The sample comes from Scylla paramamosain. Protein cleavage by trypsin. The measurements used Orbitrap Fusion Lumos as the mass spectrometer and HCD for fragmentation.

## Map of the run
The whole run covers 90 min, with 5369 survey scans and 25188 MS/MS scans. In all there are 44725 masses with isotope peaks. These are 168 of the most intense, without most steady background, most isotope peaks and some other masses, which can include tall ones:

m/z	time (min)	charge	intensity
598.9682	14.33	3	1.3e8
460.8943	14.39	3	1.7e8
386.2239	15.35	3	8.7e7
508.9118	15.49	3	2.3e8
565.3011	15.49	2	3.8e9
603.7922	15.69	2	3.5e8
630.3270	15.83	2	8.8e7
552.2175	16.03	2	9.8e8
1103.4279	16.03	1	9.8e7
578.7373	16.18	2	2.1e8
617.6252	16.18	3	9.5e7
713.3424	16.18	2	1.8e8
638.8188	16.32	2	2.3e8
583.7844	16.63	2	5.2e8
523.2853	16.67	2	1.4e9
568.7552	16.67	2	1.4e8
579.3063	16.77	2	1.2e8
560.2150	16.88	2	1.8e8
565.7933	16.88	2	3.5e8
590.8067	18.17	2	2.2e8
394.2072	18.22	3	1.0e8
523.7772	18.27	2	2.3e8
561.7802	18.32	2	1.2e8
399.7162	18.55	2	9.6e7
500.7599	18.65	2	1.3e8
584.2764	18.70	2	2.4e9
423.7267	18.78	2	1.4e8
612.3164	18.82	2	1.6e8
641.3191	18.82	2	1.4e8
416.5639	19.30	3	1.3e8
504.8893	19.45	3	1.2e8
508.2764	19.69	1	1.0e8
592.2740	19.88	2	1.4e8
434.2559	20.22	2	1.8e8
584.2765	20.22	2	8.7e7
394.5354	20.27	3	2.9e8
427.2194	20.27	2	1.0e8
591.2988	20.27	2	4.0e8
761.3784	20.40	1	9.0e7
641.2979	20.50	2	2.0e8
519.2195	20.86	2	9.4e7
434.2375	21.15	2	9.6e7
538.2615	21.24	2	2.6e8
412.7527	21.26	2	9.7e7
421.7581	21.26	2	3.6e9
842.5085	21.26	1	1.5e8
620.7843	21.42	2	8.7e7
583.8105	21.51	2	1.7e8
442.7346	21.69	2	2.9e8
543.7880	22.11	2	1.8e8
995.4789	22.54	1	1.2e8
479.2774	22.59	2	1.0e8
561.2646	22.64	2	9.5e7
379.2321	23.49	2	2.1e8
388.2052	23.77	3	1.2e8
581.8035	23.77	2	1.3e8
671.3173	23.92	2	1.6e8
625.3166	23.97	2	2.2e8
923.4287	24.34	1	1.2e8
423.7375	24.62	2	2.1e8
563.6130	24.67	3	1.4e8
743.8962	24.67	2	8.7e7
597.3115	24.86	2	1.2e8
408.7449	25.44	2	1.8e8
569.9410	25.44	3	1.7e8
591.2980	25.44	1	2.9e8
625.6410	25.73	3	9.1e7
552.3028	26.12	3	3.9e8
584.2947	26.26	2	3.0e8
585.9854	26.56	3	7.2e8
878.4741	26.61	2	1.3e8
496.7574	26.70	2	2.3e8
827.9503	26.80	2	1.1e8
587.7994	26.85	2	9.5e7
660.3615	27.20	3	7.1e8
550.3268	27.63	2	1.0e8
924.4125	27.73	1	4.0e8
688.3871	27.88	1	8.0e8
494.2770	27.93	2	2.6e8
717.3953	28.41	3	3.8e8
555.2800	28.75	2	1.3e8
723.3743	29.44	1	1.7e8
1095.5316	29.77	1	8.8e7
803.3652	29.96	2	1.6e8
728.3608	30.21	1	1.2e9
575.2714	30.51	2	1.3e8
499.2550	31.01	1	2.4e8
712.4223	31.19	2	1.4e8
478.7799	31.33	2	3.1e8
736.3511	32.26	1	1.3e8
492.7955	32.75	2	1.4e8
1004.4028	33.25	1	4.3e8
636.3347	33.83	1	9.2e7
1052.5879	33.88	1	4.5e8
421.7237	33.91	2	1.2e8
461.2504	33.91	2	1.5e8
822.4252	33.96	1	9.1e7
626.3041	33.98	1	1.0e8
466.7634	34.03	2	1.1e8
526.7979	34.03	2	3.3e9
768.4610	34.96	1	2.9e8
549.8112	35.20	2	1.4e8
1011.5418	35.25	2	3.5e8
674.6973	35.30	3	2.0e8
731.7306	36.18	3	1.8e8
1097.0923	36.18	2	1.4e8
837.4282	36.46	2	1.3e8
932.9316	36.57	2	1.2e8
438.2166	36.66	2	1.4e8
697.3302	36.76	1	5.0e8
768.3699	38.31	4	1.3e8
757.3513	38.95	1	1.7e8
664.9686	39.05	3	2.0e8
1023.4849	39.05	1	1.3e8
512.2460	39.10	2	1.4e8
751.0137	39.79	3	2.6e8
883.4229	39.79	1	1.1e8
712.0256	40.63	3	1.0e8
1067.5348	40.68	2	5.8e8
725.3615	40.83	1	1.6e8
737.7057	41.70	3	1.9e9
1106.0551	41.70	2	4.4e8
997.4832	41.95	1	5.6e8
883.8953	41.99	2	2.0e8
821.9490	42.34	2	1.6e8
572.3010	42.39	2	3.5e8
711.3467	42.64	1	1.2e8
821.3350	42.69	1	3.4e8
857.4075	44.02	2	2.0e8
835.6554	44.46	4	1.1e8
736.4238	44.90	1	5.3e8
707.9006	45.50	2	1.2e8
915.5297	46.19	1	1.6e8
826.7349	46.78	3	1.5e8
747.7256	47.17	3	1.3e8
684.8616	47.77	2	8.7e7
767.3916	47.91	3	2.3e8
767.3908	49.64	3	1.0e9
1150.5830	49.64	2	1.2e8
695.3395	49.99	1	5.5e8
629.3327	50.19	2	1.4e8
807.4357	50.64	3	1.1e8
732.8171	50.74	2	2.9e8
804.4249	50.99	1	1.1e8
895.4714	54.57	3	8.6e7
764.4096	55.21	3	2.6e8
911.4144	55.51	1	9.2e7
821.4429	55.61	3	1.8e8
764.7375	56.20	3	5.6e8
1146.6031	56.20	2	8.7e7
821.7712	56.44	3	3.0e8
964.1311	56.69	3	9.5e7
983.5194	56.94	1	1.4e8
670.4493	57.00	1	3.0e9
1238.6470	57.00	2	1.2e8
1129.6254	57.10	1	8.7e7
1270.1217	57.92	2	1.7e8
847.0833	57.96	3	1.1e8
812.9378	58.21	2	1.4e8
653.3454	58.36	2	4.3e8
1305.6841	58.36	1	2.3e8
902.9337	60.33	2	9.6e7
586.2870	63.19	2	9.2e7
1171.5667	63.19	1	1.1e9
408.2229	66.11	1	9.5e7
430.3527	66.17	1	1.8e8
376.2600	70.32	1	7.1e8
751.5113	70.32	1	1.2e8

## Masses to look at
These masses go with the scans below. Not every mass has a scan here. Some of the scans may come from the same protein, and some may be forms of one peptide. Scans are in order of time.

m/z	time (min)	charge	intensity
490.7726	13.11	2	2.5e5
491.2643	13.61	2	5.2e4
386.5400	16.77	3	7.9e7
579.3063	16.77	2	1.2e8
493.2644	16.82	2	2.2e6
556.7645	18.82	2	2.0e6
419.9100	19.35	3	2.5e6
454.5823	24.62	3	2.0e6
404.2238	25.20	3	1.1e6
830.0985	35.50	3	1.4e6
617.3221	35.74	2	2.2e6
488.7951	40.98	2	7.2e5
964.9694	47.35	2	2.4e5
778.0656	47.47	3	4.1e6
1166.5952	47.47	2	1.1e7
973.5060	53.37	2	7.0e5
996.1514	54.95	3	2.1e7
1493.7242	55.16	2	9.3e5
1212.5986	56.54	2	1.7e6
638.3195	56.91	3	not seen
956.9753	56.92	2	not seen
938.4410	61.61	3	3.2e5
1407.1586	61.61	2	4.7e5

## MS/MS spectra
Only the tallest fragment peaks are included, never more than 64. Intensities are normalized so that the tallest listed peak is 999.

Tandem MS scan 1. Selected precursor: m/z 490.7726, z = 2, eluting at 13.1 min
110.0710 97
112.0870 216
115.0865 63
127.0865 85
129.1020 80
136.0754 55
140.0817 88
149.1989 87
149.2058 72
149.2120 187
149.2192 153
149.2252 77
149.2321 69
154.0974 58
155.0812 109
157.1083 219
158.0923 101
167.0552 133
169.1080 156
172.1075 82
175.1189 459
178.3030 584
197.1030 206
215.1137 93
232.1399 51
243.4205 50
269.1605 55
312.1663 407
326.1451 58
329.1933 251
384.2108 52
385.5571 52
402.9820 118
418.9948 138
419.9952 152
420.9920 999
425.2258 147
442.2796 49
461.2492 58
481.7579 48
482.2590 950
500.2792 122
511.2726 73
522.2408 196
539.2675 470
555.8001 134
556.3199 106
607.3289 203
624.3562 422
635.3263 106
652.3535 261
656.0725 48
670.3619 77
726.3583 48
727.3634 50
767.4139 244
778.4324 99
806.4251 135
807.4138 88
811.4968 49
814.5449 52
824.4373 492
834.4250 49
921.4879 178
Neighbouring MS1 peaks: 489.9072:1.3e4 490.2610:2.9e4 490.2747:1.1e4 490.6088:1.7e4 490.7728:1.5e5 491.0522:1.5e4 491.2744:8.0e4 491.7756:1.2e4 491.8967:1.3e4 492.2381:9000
Assigned peaks:
175.12  y1+
232.14  y2+
329.19  y3+
442.28  y4+
556.32  y5+
670.36  y6+
767.41  y7+
384.21  y7++
824.44  y8+
425.23  b4+
539.27  b5+
652.35  b6+
806.43  b8+
157.11  y1-H2O+
158.09  y1-NH3+
215.11  y2-NH3+
312.17  y3-NH3+
807.41  y8-NH3+
197.10  b2-NH3+
522.24  b5-NH3+
635.33  b6-NH3+
511.27  a5+
624.36  a6+
778.43  a8+
482.26  precursor-NH3++
127.09  int(GP-CO)
155.08  int(GP)
326.15  int(PNN)
112.09  imm(R-NH3)
Peptide call: RGPNNLPGR
Confidence: high
Could also be: none
From: Uncharacterized protein (D2DT20)

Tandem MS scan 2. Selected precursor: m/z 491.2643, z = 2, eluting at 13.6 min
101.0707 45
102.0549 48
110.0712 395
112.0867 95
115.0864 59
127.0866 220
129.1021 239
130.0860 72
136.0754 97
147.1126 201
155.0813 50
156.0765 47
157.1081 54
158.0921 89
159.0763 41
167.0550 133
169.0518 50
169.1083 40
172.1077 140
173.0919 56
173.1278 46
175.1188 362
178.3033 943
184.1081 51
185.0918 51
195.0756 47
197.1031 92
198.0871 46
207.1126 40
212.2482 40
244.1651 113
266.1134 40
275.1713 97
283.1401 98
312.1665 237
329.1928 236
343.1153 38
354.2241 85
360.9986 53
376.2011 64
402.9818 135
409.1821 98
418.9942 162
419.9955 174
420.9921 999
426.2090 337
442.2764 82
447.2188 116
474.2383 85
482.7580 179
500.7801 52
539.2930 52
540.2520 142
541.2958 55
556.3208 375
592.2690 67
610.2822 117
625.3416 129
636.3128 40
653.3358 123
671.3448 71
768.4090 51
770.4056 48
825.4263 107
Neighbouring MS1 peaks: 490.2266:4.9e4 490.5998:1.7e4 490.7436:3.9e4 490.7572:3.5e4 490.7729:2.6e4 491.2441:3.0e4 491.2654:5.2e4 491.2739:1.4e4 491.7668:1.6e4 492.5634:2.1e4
Compared with scan 1, the neutral mass is about 0.98 Da heavier. Recurring here: scan 1's y1+, y3+, y4+ and y5+. Shifted by that mass: scan 1's b4+ to 426.21, b5+ to 540.25, b6+ to 653.34, y6+ to 671.34, y8+ to 825.43.
Assigned peaks:
175.12  y1+
329.19  y3+
442.28  y4+
556.32  y5+
671.34  y6+
825.43  y8+
426.21  b4+
540.25  b5+
653.34  b6+
157.11  y1-H2O+
158.09  y1-NH3+
312.17  y3-NH3+
539.29  y5-NH3+
197.10  b2-NH3+
409.18  b4-NH3+
636.31  b6-NH3+
625.34  a6+
112.09  imm(R-NH3)
Peptide call: RGPN[Deamidated]NLPGR
Confidence: high
Could also be: none
From: Uncharacterized protein (D2DT20)

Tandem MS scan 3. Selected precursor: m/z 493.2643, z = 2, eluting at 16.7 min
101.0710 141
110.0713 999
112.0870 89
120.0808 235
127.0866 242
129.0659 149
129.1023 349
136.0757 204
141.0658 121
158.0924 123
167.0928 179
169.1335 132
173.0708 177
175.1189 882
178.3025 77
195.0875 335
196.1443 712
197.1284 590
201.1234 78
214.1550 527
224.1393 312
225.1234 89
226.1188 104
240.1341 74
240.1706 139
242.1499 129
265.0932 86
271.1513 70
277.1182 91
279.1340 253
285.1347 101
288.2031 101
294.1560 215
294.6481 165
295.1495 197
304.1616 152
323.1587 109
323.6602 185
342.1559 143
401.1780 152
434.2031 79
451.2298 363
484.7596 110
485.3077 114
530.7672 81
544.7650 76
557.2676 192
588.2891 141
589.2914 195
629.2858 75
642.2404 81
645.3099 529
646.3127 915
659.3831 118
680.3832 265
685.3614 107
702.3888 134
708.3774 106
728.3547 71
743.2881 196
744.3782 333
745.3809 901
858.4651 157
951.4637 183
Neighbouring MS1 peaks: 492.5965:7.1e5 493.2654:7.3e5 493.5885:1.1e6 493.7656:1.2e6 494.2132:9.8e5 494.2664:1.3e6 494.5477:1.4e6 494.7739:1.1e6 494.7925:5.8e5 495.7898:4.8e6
Assigned peaks:
175.12  y1+
304.16  y2+
451.23  y3+
588.29  y4+
294.65  y4++
645.31  y5+
323.16  y5++
744.38  y6+
242.15  b2+
158.09  y1-NH3+
434.20  y3-NH3+
224.14  b2-H2O+
225.12  b2-NH3+
101.07  a1+
214.16  a2+
294.16  int(VGH)
342.16  int(GHF)
110.07  imm(H)
112.09  imm(R-NH3)
120.08  imm(F)
Peptide call: QLVGHFER
Confidence: high
Could also be: none
From: Uncharacterized protein (D2DT20)

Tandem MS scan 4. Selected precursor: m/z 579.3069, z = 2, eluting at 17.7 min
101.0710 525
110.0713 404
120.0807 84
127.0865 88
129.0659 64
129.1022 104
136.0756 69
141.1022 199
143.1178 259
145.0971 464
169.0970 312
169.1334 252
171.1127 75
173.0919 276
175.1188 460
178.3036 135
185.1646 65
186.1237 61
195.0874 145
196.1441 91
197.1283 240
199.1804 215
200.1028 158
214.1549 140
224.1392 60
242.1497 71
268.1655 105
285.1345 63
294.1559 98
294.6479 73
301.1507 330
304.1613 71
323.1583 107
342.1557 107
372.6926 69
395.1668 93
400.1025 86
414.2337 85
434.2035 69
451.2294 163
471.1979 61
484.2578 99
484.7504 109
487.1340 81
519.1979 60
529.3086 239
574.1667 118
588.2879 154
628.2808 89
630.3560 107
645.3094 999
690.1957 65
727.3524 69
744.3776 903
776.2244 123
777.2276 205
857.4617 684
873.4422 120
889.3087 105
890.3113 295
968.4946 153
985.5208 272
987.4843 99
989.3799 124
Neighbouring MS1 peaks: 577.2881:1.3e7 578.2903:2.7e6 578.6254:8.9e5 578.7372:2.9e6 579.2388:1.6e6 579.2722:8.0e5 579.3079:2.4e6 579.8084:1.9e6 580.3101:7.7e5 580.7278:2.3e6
Relative to scan 3, this peptide measures about 172.09 Da heavier. Shared peaks include that scan's y1+, y2+, y3+, y4+, y5+, y5++ and y6+. Moved by the same mass: scan 3's b2+ to 414.23 (b4+ here).
Assigned peaks:
175.12  y1+
304.16  y2+
451.23  y3+
588.29  y4+
645.31  y5+
323.16  y5++
744.38  y6+
372.69  y6++
857.46  y7+
985.52  y8+
173.09  b2+
301.15  b3+
414.23  b4+
434.20  y3-NH3+
628.28  y5-NH3+
727.35  y6-NH3+
968.49  y8-NH3+
484.26  y8-H2O++
484.75  y8-NH3++
145.10  a2+
195.09  int(GH)
200.10  int(AQ)
214.15  int(QL-CO)
242.15  int(QL)
285.13  int(HF)
294.16  int(VGH)
342.16  int(GHF)
471.20  int(GHFE)
101.07  imm(Q)
110.07  imm(H)
120.08  imm(F)
Peptide call: TAQLVGHFER
Confidence: high
Could also be: none
From: Uncharacterized protein (D2DT20)

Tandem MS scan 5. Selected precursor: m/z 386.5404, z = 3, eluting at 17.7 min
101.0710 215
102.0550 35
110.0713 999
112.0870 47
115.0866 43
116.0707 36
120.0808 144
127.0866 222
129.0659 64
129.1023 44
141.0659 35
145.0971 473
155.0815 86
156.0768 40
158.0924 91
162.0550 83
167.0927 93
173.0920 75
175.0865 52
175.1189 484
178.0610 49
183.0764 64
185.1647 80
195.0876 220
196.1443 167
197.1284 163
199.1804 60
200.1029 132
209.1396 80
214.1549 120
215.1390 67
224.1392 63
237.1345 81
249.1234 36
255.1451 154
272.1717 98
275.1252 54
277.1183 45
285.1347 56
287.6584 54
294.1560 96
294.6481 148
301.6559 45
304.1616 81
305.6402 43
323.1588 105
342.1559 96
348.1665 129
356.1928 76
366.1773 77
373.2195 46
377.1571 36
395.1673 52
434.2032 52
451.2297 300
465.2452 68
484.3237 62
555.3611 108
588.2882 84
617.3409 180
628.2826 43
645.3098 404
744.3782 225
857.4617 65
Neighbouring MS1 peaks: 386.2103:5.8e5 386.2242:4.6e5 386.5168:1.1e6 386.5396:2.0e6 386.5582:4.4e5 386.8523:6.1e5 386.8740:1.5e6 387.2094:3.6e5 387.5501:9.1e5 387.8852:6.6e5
The same neutral mass as scan 4, in a different charge state and at about the same time. The peaks in common include that scan's y1+, y2+, y3+, y4+, y5+, y5++, y6+ and y7+.
Assigned peaks:
175.12  y1+
304.16  y2+
451.23  y3+
588.29  y4+
294.65  y4++
645.31  y5+
323.16  y5++
744.38  y6+
857.46  y7+
173.09  b2+
158.09  y1-NH3+
434.20  y3-NH3+
628.28  y5-NH3+
155.08  b2-H2O+
145.10  a2+
167.09  int(GH-CO)
195.09  int(GH)
200.10  int(AQ)
249.12  int(FE-CO)
277.12  int(FE)
285.13  int(HF)
294.16  int(VGH)
342.16  int(GHF)
101.07  imm(Q)
102.06  imm(E)
110.07  imm(H)
112.09  imm(R-NH3)
120.08  imm(F)
Peptide call: TAQLVGHFER
Confidence: high
Could also be: none
From: Uncharacterized protein (D2DT20)
Probable co-eluting peptide: HVEVHALVPR, charge 3, m/z 386.22; its peaks: b2+ 237.13, y2+ 272.17, b3+ 366.18, b4+ 465.25, y4+ 484.32, y5+ 555.36

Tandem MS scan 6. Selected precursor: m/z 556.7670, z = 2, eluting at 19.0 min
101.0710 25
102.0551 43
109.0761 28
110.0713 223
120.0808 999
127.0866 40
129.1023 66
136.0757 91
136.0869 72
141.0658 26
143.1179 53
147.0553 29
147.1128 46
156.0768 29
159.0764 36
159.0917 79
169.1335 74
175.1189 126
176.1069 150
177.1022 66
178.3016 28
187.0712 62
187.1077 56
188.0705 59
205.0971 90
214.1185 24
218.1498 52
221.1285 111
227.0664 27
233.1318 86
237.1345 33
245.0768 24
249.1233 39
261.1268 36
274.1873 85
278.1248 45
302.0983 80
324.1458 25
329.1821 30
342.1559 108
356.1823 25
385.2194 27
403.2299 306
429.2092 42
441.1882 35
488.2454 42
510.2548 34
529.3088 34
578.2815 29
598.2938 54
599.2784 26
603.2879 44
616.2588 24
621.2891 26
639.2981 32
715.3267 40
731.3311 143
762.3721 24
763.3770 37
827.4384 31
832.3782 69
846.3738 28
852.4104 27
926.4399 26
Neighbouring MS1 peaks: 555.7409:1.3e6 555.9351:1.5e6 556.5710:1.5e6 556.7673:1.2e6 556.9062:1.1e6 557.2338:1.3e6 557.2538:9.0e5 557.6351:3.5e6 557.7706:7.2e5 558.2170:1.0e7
Assigned peaks:
147.11  y1+
218.15  y2+
510.25  y4+
639.30  y5+
852.41  y7+
261.13  b2+
129.10  y1-H2O+
329.18  y3-H2O+
621.29  y5-H2O+
233.13  a2+
102.06  imm(E)
136.08  imm(Y)
Peptide call: M[Oxidation]LNVEYEAK
Confidence: fairly high
Could also be: none
From: Uncharacterized protein (O3P69_005638, A0AAW0U8J3)

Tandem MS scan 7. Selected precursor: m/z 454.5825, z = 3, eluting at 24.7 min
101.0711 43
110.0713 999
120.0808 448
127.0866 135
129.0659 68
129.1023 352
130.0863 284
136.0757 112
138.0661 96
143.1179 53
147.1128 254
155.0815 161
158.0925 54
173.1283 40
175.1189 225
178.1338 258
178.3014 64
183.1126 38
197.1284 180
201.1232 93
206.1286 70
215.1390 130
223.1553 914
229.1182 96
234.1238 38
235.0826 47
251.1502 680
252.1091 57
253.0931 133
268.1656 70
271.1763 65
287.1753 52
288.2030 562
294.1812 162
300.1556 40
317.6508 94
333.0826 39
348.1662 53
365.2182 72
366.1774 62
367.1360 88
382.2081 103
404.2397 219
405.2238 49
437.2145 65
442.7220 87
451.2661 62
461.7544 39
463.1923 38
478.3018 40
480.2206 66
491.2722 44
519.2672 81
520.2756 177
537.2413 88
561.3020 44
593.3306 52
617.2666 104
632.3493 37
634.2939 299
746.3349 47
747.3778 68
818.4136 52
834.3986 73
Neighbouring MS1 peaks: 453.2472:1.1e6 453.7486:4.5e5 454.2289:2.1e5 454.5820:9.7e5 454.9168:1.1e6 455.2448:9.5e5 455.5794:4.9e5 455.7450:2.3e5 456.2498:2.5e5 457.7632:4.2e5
Assigned peaks:
147.11  y1+
294.18  y2+
365.22  y3+
183.11  y3++
478.30  y4+
593.33  y5+
251.15  b2+
405.22  b4+
632.35  b6+
442.72  b8++
129.10  y1-H2O+
130.09  y1-NH3+
223.16  a2+
127.09  int(PG-CO)
155.08  int(PG)
201.12  int(DI-CO)
229.12  int(DI)
252.11  int(NH)
253.09  int(HD)
268.17  int(LPG)
300.16  int(DIA)
366.18  int(HDI)
367.14  int(NHD)
382.21  int(PGLN)
437.21  int(HDIA)
480.22  int(LNHD)
519.27  int(PGLNH)
634.29  int(PGLNHD)
110.07  imm(H)
120.08  imm(F)
Peptide call: HLPGLNHDIAFK
Confidence: high
Could also be: none
From: Carboxypeptidase (O3P69_016801, A0AAW0SZJ9)

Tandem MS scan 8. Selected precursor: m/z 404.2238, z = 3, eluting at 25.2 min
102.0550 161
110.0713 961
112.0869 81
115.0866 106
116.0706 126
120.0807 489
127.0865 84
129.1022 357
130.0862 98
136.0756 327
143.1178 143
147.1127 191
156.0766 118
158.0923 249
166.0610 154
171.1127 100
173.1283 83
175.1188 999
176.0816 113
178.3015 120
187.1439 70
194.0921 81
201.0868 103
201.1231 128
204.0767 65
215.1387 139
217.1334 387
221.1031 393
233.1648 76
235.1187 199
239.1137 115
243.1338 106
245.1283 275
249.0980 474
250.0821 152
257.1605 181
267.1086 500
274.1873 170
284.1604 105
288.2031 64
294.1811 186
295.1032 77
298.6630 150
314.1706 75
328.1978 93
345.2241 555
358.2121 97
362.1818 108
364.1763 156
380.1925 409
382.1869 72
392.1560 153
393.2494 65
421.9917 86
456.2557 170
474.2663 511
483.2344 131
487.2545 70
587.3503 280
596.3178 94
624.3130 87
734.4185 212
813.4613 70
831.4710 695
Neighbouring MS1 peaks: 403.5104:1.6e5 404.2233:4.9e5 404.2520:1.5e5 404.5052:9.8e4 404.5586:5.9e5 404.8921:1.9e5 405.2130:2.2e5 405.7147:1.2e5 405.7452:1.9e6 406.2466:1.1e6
Assigned peaks:
175.12  y1+
274.19  y2+
345.22  y3+
474.27  y4+
587.35  y5+
294.18  y5++
734.42  y6+
831.47  y7+
243.13  b2+
380.19  b3+
624.31  b5+
158.09  y1-NH3+
257.16  y2-NH3+
328.20  y3-NH3+
456.26  y4-H2O+
813.46  y7-H2O+
362.18  b3-H2O+
215.14  a2+
596.32  a5+
143.12  int(AV-CO)
171.11  int(AV)
201.09  int(EA)
217.13  int(PF-CO)
235.12  int(HP)
239.11  int(EH-CO)
245.13  int(PF)
249.10  int(EH-H2O)
267.11  int(EH)
314.17  int(LEA)
358.21  int(PFL)
382.19  int(HPF)
487.25  int(PFLE)
102.06  imm(E)
110.07  imm(H)
112.09  imm(R-NH3)
120.08  imm(F)
Peptide call: IEHPFLEAVR
Confidence: high
Could also be: none
From: Globin domain-containing protein (O3P69_001265, A0AAW0UQW1)

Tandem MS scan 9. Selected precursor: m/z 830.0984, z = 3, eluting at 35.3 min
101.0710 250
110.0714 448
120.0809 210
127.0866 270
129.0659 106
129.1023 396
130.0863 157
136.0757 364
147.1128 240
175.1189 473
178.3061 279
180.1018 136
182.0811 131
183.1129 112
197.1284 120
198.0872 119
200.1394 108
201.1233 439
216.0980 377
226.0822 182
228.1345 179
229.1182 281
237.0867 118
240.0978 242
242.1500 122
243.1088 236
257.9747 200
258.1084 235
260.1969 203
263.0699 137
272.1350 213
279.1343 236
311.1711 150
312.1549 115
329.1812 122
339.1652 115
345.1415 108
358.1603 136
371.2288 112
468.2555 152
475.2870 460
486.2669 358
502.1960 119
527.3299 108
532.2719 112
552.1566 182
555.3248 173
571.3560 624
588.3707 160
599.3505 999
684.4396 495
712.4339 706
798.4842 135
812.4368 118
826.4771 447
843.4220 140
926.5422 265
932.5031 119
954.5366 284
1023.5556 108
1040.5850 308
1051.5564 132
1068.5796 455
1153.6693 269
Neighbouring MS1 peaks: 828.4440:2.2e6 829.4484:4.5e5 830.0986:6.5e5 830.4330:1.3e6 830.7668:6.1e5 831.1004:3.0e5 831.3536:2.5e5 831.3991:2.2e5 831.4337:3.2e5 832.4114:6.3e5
Assigned peaks:
147.11  y1+
260.20  y2+
475.29  y4+
588.37  y5+
932.50  y8+
272.14  b2+
486.27  b4+
599.35  b5+
712.43  b6+
826.48  b7+
954.54  b8+
1068.58  b9+
129.10  y1-H2O+
130.09  y1-NH3+
371.23  y3-NH3+
468.26  b4-H2O+
1051.56  b9-NH3+
571.36  a5+
684.44  a6+
798.48  a7+
926.54  a8+
1040.59  a9+
311.17  int(QIS-H2O)
329.18  int(QIS)
345.14  int(SEQ)
101.07  imm(Q)
Peptide call: RDITIINQNIM[Oxidation]NNSEQISQIK
Confidence: high
Could also be: none
From: Uncharacterized protein (D2DT20)

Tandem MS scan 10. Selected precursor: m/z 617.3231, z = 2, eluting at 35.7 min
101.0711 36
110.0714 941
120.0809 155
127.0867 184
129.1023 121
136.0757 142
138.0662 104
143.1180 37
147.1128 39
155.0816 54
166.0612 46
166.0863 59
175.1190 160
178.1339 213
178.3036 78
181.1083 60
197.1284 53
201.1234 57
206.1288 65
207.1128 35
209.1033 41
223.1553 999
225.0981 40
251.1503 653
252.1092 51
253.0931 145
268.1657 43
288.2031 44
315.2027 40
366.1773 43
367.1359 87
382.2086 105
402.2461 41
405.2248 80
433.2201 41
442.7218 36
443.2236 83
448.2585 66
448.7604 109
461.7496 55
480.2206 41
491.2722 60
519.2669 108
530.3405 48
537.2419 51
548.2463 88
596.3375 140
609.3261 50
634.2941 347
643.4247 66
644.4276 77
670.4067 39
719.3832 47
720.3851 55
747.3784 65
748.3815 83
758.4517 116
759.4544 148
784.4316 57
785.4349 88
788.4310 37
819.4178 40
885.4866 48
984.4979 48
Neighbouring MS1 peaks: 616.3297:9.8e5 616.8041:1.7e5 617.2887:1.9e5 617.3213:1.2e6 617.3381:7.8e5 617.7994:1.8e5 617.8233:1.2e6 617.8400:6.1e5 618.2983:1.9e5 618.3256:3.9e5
Assigned peaks: no ion series assigned
Peptide call: unidentified

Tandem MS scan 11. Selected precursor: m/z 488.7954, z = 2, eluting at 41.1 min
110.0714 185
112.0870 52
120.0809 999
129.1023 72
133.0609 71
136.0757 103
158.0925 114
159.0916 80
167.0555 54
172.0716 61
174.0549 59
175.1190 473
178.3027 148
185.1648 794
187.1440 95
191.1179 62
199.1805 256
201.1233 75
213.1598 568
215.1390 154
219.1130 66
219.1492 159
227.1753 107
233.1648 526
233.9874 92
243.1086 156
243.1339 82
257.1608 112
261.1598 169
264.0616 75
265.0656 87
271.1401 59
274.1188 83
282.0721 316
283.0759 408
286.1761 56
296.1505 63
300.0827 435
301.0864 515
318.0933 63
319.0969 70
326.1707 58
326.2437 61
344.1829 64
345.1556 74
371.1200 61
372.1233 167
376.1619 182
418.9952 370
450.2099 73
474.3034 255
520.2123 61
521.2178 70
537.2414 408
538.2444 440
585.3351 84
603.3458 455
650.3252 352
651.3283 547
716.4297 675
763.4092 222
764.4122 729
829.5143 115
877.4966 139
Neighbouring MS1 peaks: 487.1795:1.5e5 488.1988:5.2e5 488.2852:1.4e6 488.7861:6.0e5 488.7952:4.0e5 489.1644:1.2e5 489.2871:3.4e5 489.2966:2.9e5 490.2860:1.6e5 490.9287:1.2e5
Assigned peaks:
175.12  y1+
474.30  y4+
603.35  y5+
716.43  y6+
829.51  y7+
261.16  b2+
158.09  y1-NH3+
257.16  y2-NH3+
585.34  y5-H2O+
233.16  a2+
326.17  int(IET-H2O)
344.18  int(IET)
112.09  imm(R-NH3)
120.08  imm(F)
Peptide call: FLIETVVR
Confidence: fairly high
Could also be: none
From: Globin domain-containing protein (O3P69_001265, A0AAW0UQW1)

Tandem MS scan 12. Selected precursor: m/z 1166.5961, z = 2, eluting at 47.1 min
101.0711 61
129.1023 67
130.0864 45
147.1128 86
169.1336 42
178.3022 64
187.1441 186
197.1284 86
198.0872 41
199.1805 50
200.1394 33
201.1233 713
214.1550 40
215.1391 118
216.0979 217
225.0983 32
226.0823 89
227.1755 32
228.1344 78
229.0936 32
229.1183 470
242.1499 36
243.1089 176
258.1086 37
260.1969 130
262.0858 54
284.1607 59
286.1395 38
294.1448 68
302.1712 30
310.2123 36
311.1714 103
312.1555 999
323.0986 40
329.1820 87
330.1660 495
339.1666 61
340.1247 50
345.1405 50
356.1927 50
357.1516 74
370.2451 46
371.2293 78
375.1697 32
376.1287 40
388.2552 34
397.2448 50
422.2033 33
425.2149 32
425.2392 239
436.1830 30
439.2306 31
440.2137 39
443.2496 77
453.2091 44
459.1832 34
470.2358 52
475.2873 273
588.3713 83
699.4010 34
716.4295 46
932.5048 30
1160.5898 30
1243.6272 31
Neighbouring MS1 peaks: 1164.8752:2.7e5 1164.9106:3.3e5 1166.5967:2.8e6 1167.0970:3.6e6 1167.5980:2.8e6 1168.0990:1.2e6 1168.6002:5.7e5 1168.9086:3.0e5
Against scan 9, this peptide measures about 156.10 Da lighter. Shared peaks include scan 9's y1+, y2+, y4+, y5+ and y8+. Shifted by that mass: scan 9's b4+ to 330.17 (b3+ here), b5+ to 443.25 (b4+ here).
Assigned peaks:
147.11  y1+
260.20  y2+
388.26  y3+
475.29  y4+
588.37  y5+
716.43  y6+
932.50  y8+
1160.59  y10+
229.12  b2+
330.17  b3+
443.25  b4+
129.10  y1-H2O+
130.09  y1-NH3+
370.25  y3-H2O+
371.23  y3-NH3+
699.40  y6-NH3+
1243.63  y11-CH4SO+
312.16  b3-H2O+
425.24  b4-H2O+
201.12  a2+
302.17  a3+
187.14  int(IT-CO)
197.13  int(IT-H2O)
198.09  int(SQ-H2O)
199.18  int(II-CO)
200.14  int(IN-CO)
214.16  int(QI-CO)
215.14  int(IT)
216.10  int(SQ)
227.18  int(II)
228.13  int(IN)
229.09  int(NN)
242.15  int(QI)
243.11  int(NQ)
258.11  int(EQ)
262.09  int(M[Oxidation]N)
311.17  int(QIS-H2O)
329.18  int(QIS)
345.14  int(SEQ)
356.19  int(INQ)
357.15  int(NQN)
375.17  int(NIM[Oxidation])
376.13  int(M[Oxidation]NN)
459.18  int(NSEQ)
470.24  int(INQN)
101.07  imm(Q)
Peptide call: DITIINQNIM[Oxidation]NNSEQISQIK
Confidence: high
Could also be: none
From: Uncharacterized protein (D2DT20)

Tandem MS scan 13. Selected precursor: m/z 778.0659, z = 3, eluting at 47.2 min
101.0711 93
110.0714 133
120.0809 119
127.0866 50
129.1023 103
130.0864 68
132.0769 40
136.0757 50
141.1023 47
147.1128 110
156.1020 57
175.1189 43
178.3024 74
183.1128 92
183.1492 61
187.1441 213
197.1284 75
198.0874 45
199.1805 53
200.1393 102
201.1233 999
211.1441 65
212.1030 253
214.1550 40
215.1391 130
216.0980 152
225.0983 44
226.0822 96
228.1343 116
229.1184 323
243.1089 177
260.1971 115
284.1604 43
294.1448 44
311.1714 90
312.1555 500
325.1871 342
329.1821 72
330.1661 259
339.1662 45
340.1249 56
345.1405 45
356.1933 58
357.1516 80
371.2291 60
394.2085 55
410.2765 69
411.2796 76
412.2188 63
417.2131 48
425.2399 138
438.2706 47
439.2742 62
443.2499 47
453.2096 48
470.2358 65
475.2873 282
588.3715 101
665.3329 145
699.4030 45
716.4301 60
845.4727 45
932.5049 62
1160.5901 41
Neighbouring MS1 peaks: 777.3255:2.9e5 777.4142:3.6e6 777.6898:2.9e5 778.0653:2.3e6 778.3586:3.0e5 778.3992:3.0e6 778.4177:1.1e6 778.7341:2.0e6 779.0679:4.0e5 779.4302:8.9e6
Same neutral mass as scan 12, in a different charge state and at about the same time. Recurring here: scan 12's b4+, y1+, y2+, y4+, y5+, y6+, y8+ and y10+.
Assigned peaks:
147.11  y1+
260.20  y2+
475.29  y4+
588.37  y5+
716.43  y6+
845.47  y7+
932.50  y8+
1160.59  y10+
229.12  b2+
330.17  b3+
443.25  b4+
129.10  y1-H2O+
130.09  y1-NH3+
371.23  y3-NH3+
699.40  y6-NH3+
312.16  b3-H2O+
425.24  b4-H2O+
201.12  a2+
187.14  int(IT-CO)
197.13  int(IT-H2O)
198.09  int(SQ-H2O)
200.14  int(IN-CO)
215.14  int(IT)
216.10  int(SQ)
228.13  int(IN)
243.11  int(NQ)
311.17  int(QIS-H2O)
329.18  int(QIS)
345.14  int(SEQ)
356.19  int(INQ)
357.15  int(NQN)
470.24  int(INQN)
101.07  imm(Q)
Peptide call: DITIINQNIM[Oxidation]NNSEQISQIK
Confidence: high
Could also be: none
From: Uncharacterized protein (D2DT20)

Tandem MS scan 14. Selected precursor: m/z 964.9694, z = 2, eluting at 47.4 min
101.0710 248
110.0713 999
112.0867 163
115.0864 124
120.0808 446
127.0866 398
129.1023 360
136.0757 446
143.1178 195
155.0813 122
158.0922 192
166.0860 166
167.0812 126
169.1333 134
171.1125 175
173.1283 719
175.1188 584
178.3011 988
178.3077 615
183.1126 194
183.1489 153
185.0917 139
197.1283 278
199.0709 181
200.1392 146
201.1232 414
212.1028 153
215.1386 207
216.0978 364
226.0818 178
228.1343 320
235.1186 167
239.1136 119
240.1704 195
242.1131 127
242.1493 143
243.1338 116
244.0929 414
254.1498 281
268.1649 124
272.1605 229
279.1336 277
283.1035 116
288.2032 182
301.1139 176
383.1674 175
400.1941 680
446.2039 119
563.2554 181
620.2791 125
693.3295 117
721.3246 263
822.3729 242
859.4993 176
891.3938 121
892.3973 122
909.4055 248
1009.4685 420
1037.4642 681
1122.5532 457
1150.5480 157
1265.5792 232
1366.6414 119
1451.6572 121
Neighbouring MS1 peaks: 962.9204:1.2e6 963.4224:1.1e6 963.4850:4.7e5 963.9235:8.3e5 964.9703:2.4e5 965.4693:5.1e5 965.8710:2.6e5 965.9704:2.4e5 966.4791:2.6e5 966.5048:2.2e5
Assigned peaks:
166.09  y1+
400.19  b3+
563.26  b4+
620.28  b5+
721.32  b6+
822.37  b7+
909.41  b8+
1037.46  b9+
1150.55  b10+
383.17  b3-NH3+
891.39  b8-H2O+
446.20  b8-H2O++
693.33  a6+
1009.47  a9+
1122.55  a10+
254.15  int(GLT-H2O)
272.16  int(GLT)
283.10  int(NEG-H2O)
301.11  int(NEG)
101.07  imm(Q)
112.09  imm(R-NH3)
120.08  imm(F)
136.08  imm(Y)
892.40  b8-H2O+ isotope
Peptide call: RQDYGTTSQINEGLTVF
Confidence: high
Could also be: none
From: Uncharacterized protein (D2DT20)

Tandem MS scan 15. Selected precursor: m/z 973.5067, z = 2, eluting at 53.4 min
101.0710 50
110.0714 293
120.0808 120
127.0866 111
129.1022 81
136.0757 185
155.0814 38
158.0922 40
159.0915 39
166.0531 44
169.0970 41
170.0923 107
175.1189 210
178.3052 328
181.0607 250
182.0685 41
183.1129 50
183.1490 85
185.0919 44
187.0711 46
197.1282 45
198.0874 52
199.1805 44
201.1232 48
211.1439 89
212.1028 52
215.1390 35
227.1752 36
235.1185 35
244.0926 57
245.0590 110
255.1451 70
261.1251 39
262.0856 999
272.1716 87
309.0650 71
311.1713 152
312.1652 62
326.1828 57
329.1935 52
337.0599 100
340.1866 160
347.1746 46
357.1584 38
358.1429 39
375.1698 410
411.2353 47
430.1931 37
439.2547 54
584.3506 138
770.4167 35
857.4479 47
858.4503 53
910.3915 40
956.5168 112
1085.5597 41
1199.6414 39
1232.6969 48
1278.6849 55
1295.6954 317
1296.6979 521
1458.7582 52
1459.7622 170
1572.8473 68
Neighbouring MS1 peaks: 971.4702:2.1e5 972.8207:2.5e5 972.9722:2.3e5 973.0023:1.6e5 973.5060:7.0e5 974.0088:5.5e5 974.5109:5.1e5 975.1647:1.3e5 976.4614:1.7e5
Assigned peaks:
175.12  y1+
272.17  y2+
329.19  y3+
584.35  y6+
770.42  y8+
857.45  y9+
956.52  y10+
1085.56  y11+
1295.70  y13+
1458.76  y14+
262.09  b2+
375.17  b3+
158.09  y1-NH3+
255.15  y2-NH3+
312.17  y3-NH3+
411.24  y4-NH3+
198.09  b2-CH4SO+
245.06  b2-NH3+
311.17  b3-CH4SO+
357.16  b3-H2O+
358.14  b3-NH3+
347.17  a3+
127.09  int(GP-CO)
155.08  int(GP)
183.15  int(PL-CO)
187.07  int(GE)
199.18  int(LL-CO)
211.14  int(PL)
227.18  int(LL)
244.09  int(GEG)
261.13  int(M[Oxidation]L)
340.19  int(PLE)
439.25  int(PLEV)
136.08  imm(Y)
Peptide call: NM[Oxidation]LLYPLEVSGEGVVGPR
Confidence: high
Could also be: none
From: phospholipase D (O3P69_012226, A0AAW0TD05)

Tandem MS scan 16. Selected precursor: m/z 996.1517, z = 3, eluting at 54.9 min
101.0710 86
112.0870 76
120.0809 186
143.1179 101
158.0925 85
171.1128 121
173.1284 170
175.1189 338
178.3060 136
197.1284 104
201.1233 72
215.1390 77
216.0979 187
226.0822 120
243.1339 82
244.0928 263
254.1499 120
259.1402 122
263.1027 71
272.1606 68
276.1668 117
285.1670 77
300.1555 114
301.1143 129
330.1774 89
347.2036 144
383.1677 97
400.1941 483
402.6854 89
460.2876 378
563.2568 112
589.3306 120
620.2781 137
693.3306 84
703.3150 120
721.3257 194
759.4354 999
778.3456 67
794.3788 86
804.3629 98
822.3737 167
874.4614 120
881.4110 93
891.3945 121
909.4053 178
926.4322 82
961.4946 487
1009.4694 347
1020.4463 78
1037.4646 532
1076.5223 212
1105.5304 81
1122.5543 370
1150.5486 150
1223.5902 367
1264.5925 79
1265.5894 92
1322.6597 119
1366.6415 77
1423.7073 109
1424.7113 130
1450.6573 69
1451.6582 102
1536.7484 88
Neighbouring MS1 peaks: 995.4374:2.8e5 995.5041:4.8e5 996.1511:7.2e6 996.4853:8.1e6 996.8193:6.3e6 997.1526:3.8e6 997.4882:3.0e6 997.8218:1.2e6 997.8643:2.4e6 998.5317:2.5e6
Relative to scan 14, this peptide measures about 1057.51 Da heavier. Shared peaks include that scan's b3+, b4+, b5+, b6+, b7+, b8+, b9+ and b10+. Shifted by that mass: that scan's y1+ to 1223.59 (y11+ here).
Assigned peaks:
175.12  y1+
276.17  y2+
347.20  y3+
460.29  y4+
589.33  y5+
759.44  y7+
874.46  y8+
961.49  y9+
1076.52  y10+
1223.59  y11+
1322.66  y12+
1423.71  y13+
285.17  b2+
400.19  b3+
563.26  b4+
620.28  b5+
721.33  b6+
822.37  b7+
909.41  b8+
1037.46  b9+
1150.55  b10+
1264.59  b11+
1450.66  b13+
158.09  y1-NH3+
259.14  y2-NH3+
330.18  y3-NH3+
383.17  b3-NH3+
703.32  b6-H2O+
804.36  b7-H2O+
402.69  b7-H2O++
891.39  b8-H2O+
1020.45  b9-NH3+
693.33  a6+
794.38  a7+
881.41  a8+
1009.47  a9+
1122.55  a10+
143.12  int(GL-CO)
171.11  int(GL)
173.13  int(TV-CO)
197.13  int(LT-H2O)
201.12  int(TV)
215.14  int(LT)
216.10  int(SQ)
243.13  int(LE)
244.09  int(QD)
254.15  int(GLT-H2O)
263.10  int(FD)
272.16  int(GLT)
300.16  int(EGL)
301.11  int(NEG)
101.07  imm(Q)
112.09  imm(R-NH3)
120.08  imm(F)
1265.59  b11+ isotope
1424.71  y13+ isotope
1451.66  b13+ isotope
Peptide call: RQDYGTTSQINEGLTVFDSDGLELATR
Confidence: high
Could also be: none
From: Uncharacterized protein (D2DT20)

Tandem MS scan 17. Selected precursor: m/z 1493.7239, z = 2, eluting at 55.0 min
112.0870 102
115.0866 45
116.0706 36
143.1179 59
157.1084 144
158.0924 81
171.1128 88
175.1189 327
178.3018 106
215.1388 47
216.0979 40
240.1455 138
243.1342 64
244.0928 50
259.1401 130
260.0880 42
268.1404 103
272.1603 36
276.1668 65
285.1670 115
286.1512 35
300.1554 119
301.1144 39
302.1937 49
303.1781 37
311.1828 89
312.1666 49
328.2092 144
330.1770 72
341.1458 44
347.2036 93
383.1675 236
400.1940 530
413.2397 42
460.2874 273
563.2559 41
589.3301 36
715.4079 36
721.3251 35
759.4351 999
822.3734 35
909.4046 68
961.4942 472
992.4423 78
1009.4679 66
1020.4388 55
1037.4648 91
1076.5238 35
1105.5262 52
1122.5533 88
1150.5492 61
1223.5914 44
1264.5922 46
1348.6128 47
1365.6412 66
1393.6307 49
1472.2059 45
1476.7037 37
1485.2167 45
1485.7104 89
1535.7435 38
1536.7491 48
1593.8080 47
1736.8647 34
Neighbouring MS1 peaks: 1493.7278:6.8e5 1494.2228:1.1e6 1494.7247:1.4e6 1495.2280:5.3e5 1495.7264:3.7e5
The same neutral mass as scan 16, in a different charge state and at about the same time. The peaks in common include that scan's y2+, y3+, y4+, y5+, y7+, y9+, y10+ and y11+.
Assigned peaks:
175.12  y1+
276.17  y2+
347.20  y3+
460.29  y4+
589.33  y5+
759.44  y7+
961.49  y9+
1076.52  y10+
1223.59  y11+
1593.81  y15+
285.17  b2+
400.19  b3+
563.26  b4+
721.33  b6+
822.37  b7+
909.40  b8+
1037.46  b9+
1150.55  b10+
1264.59  b11+
1393.63  b12+
157.11  y1-H2O+
158.09  y1-NH3+
259.14  y2-NH3+
330.18  y3-NH3+
268.14  b2-NH3+
383.17  b3-NH3+
1020.44  b9-NH3+
1009.47  a9+
1122.55  a10+
1365.64  a12+
1485.22  precursor-NH3++
143.12  int(GL-CO)
171.11  int(GL)
215.14  int(LT)
216.10  int(SQ)
243.13  int(LE)
244.09  int(QD)
260.09  int(SDG)
272.16  int(GLT)
300.16  int(EGL)
301.11  int(NEG)
413.24  int(GLEL)
112.09  imm(R-NH3)
1485.71  precursor-NH3++ isotope
Peptide call: RQDYGTTSQINEGLTVFDSDGLELATR
Confidence: high
Could also be: none
From: Uncharacterized protein (D2DT20)

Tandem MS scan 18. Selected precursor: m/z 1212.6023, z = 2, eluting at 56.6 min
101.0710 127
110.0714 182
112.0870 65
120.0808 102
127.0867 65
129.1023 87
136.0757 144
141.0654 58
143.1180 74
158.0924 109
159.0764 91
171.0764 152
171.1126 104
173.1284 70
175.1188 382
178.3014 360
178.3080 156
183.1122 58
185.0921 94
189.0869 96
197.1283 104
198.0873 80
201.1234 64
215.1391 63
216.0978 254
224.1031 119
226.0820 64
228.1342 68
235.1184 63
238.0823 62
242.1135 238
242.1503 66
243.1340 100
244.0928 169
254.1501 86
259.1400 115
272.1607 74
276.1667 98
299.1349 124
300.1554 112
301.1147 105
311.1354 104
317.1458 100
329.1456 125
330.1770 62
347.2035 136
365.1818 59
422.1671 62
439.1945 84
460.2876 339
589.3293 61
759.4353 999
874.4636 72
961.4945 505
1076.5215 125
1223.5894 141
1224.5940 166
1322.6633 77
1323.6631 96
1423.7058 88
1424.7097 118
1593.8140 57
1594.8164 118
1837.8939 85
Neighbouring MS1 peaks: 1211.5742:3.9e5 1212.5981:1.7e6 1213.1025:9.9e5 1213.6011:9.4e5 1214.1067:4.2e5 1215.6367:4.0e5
Against scan 17, the neutral mass is about 562.24 Da lighter. Shared peaks include that scan's y3+, y4+, y5+, y7+, y9+, y10+, y11+ and y15+. Moved by the same mass: scan 17's b6+ to 159.08 (b2+ here).
Assigned peaks:
175.12  y1+
276.17  y2+
347.20  y3+
460.29  y4+
589.33  y5+
759.44  y7+
874.46  y8+
961.49  y9+
1076.52  y10+
1223.59  y11+
1322.66  y12+
1423.71  y13+
1593.81  y15+
159.08  b2+
158.09  y1-NH3+
259.14  y2-NH3+
330.18  y3-NH3+
141.07  b2-H2O+
242.11  b3-H2O+
329.15  b4-H2O+
143.12  int(GL-CO)
171.08  int(TS-H2O)
171.11  int(GL)
173.13  int(TV-CO)
183.11  int(TV-H2O)
189.09  int(TS)
197.13  int(LT-H2O)
198.09  int(SQ-H2O)
201.12  int(TV)
215.14  int(LT)
216.10  int(SQ)
226.08  int(NE-H2O)
228.13  int(IN)
242.15  int(QI)
243.13  int(LE)
244.09  int(NE)
254.15  int(GLT-H2O)
272.16  int(GLT)
299.13  int(TSQ-H2O)
300.16  int(EGL)
301.11  int(NEG)
317.15  int(TSQ)
101.07  imm(Q)
112.09  imm(R-NH3)
120.08  imm(F)
1224.59  y11+ isotope
1323.66  y12+ isotope
1424.71  y13+ isotope
Peptide call: GTTSQINEGLTVFDSDGLELATR
Confidence: high
Could also be: none
From: Uncharacterized protein (D2DT20)

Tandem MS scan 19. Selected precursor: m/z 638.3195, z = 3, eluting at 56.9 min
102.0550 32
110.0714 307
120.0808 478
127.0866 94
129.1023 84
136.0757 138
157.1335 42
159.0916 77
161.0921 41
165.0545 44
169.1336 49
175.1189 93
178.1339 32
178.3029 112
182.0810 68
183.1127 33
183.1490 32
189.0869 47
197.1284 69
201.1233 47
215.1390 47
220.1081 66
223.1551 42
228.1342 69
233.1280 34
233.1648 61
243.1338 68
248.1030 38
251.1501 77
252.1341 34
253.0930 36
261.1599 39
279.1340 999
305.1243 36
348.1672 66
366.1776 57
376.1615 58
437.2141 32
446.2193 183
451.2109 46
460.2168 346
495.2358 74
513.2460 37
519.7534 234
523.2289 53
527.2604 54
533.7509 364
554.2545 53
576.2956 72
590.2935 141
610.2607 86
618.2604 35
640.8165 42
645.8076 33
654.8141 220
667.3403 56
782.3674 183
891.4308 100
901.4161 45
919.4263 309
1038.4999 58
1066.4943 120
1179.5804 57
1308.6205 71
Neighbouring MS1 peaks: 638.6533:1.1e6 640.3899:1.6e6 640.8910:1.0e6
Assigned peaks:
182.08  y1+
279.13  y2+
189.09  b2+
554.25  b5+
667.34  b6+
782.37  b7+
919.43  b8+
460.22  b8++
1066.49  b9+
533.75  b9++
1179.58  b10+
590.29  b10++
1308.62  b11+
654.81  b11++
901.42  b8-H2O+
451.21  b8-H2O++
645.81  b11-H2O++
161.09  a2+
891.43  a8+
1038.50  a9+
169.13  int(VP-CO)
183.11  int(SL-H2O)
197.13  int(VP)
201.12  int(SL)
215.14  int(LE-CO)
223.16  int(HL-CO)
228.13  int(IGG)
233.16  int(FL-CO)
243.13  int(LE)
251.15  int(HL)
253.09  int(DH)
261.16  int(FL)
366.18  int(LDH)
513.25  int(LDHF)
527.26  int(HFLE)
102.06  imm(E)
110.07  imm(H)
120.08  imm(F)
136.08  imm(Y)
Peptide call: TSLDHLDHFLEIGGVPY
Confidence: high
Could also be: none
From: Uncharacterized protein (O3P69_005638, A0AAW0U8J3)

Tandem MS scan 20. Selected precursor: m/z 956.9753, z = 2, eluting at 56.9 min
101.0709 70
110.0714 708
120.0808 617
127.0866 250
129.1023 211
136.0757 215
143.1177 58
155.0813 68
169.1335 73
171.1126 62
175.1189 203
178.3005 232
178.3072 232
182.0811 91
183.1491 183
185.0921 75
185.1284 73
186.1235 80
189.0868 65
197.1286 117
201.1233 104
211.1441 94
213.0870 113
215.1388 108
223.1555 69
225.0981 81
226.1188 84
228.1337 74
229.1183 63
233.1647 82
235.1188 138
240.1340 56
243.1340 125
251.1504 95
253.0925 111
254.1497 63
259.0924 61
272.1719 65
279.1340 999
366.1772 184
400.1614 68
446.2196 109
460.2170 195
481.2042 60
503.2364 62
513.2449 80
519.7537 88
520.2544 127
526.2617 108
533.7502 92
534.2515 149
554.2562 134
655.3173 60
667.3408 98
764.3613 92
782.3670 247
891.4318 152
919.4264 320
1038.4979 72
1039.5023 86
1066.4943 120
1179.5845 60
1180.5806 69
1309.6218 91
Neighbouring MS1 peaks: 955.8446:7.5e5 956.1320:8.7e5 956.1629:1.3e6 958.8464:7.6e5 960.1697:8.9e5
Same neutral mass as scan 19, in a different charge state and at about the same time. Recurring here: that scan's b7+, b8+, b8++, b9+, b9++, b10+, y1+ and y2+.
Assigned peaks:
182.08  y1+
279.13  y2+
189.09  b2+
554.26  b5+
667.34  b6+
782.37  b7+
919.43  b8+
460.22  b8++
1066.49  b9+
533.75  b9++
1179.58  b10+
764.36  b7-H2O+
526.26  a5+
891.43  a8+
1038.50  a9+
143.12  int(IG-CO)
169.13  int(VP-CO)
171.11  int(IG)
197.13  int(VP)
201.12  int(SL)
215.14  int(LE-CO)
223.16  int(HL-CO)
225.10  int(DH-CO)
228.13  int(IGG)
229.12  int(LD)
243.13  int(LE)
251.15  int(HL)
253.09  int(DH)
254.15  int(GVP)
366.18  int(LDH)
400.16  int(DHF)
481.20  int(DHLD)
503.24  int(HLDH)
513.24  int(LDHF)
110.07  imm(H)
120.08  imm(F)
136.08  imm(Y)
1039.50  a9+ isotope
1180.58  b10+ isotope
Peptide call: TSLDHLDHFLEIGGVPY
Confidence: high
Could also be: none
From: Uncharacterized protein (O3P69_005638, A0AAW0U8J3)

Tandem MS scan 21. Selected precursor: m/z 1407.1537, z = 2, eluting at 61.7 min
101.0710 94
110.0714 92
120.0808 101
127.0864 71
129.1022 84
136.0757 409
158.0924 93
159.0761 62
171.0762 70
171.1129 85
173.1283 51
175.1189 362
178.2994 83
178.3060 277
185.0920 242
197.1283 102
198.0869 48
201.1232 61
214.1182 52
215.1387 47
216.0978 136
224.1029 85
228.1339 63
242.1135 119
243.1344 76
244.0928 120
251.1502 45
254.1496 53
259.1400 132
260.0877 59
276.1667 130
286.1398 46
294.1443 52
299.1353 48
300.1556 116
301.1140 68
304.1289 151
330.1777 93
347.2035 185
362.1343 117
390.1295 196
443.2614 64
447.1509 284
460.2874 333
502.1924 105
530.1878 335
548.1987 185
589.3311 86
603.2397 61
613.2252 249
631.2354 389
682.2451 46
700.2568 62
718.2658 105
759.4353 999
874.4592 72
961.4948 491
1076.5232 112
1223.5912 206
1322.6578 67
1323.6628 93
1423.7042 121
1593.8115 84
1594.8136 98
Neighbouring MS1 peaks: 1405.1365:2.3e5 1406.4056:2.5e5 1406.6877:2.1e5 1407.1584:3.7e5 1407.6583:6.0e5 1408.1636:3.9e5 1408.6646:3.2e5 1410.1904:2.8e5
Relative to scan 17, this peptide measures about 173.14 Da lighter. Shared peaks include scan 17's y3+, y4+, y5+, y7+, y9+, y10+, y11+ and y15+.
Assigned peaks:
175.12  y1+
276.17  y2+
347.20  y3+
460.29  y4+
589.33  y5+
759.44  y7+
874.46  y8+
961.49  y9+
1076.52  y10+
1223.59  y11+
1322.66  y12+
1423.70  y13+
1593.81  y15+
390.13  b3+
447.15  b4+
548.20  b5+
158.09  y1-NH3+
259.14  y2-NH3+
330.18  y3-NH3+
443.26  y4-NH3+
530.19  b5-H2O+
631.24  b6-H2O+
718.27  b7-H2O+
362.13  a3+
159.08  int(GT)
171.11  int(GL)
173.13  int(TV-CO)
197.13  int(LT-H2O)
198.09  int(SQ-H2O)
201.12  int(TV)
215.14  int(LT)
216.10  int(SQ)
228.13  int(IN)
243.13  int(LE)
244.09  int(NE)
260.09  int(SDG)
286.14  int(DGL)
300.16  int(EGL)
301.11  int(NEG)
101.07  imm(Q)
120.08  imm(F)
136.08  imm(Y)
1323.66  y12+ isotope
1594.81  y15+ isotope
Peptide call: [Gln->pyro-Glu]-QDYGTTSQINEGLTVFDSDGLELATR
Confidence: high
Could also be: none
From: Uncharacterized protein (D2DT20)

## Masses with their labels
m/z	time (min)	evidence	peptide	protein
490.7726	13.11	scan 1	RGPNNLPGR	Uncharacterized protein (D2DT20)
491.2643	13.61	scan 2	RGPN[Deamidated]NLPGR	Uncharacterized protein (D2DT20)
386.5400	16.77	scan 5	TAQLVGHFER	Uncharacterized protein (D2DT20)
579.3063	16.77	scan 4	TAQLVGHFER	Uncharacterized protein (D2DT20)
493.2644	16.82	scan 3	QLVGHFER	Uncharacterized protein (D2DT20)
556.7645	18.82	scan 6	M[Oxidation]LNVEYEAK	Uncharacterized protein (A0AAW0U8J3)
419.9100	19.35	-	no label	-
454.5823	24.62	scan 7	HLPGLNHDIAFK	Carboxypeptidase (A0AAW0SZJ9)
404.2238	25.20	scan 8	IEHPFLEAVR	Globin domain-containing protein (A0AAW0UQW1)
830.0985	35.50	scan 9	RDITIINQNIM[Oxidation]NNSEQISQIK	Uncharacterized protein (D2DT20)
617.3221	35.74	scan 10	no label	-
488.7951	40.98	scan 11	FLIETVVR	Globin domain-containing protein (A0AAW0UQW1)
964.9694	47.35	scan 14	RQDYGTTSQINEGLTVF	Uncharacterized protein (D2DT20)
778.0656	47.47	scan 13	DITIINQNIM[Oxidation]NNSEQISQIK	Uncharacterized protein (D2DT20)
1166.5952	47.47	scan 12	DITIINQNIM[Oxidation]NNSEQISQIK	Uncharacterized protein (D2DT20)
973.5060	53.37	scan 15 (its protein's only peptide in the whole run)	NM[Oxidation]LLYPLEVSGEGVVGPR	phospholipase D (A0AAW0TD05) (rests on one peptide)
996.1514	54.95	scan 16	RQDYGTTSQINEGLTVFDSDGLELATR	Uncharacterized protein (D2DT20)
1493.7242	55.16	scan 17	RQDYGTTSQINEGLTVFDSDGLELATR	Uncharacterized protein (D2DT20)
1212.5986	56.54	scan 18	GTTSQINEGLTVFDSDGLELATR	Uncharacterized protein (D2DT20)
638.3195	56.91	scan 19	TSLDHLDHFLEIGGVPY	Uncharacterized protein (A0AAW0U8J3)
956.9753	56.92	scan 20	TSLDHLDHFLEIGGVPY	Uncharacterized protein (A0AAW0U8J3)
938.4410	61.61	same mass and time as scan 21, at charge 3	[Gln->pyro-Glu]-QDYGTTSQINEGLTVFDSDGLELATR	Uncharacterized protein (D2DT20)
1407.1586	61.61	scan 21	[Gln->pyro-Glu]-QDYGTTSQINEGLTVFDSDGLELATR	Uncharacterized protein (D2DT20)

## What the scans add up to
- Scans 1, 2, 3, 4, 5, 9, 12, 13, 14, 16, 17, 18 and 21: 9 peptides of Uncharacterized protein (D2DT20). These scans cover residues 10-18, 23-49, 99-108 and 112-132 of its 147 residues.
- Scans 6, 19 and 20: 2 peptides of Uncharacterized protein (O3P69_005638, A0AAW0U8J3). These scans cover residues 26-34 and 122-138 of its 222 residues.
- Scans 8 and 11: 2 peptides of Globin domain-containing protein (O3P69_001265, A0AAW0UQW1). These scans cover residues 152-161 and 182-189 of its 222 residues.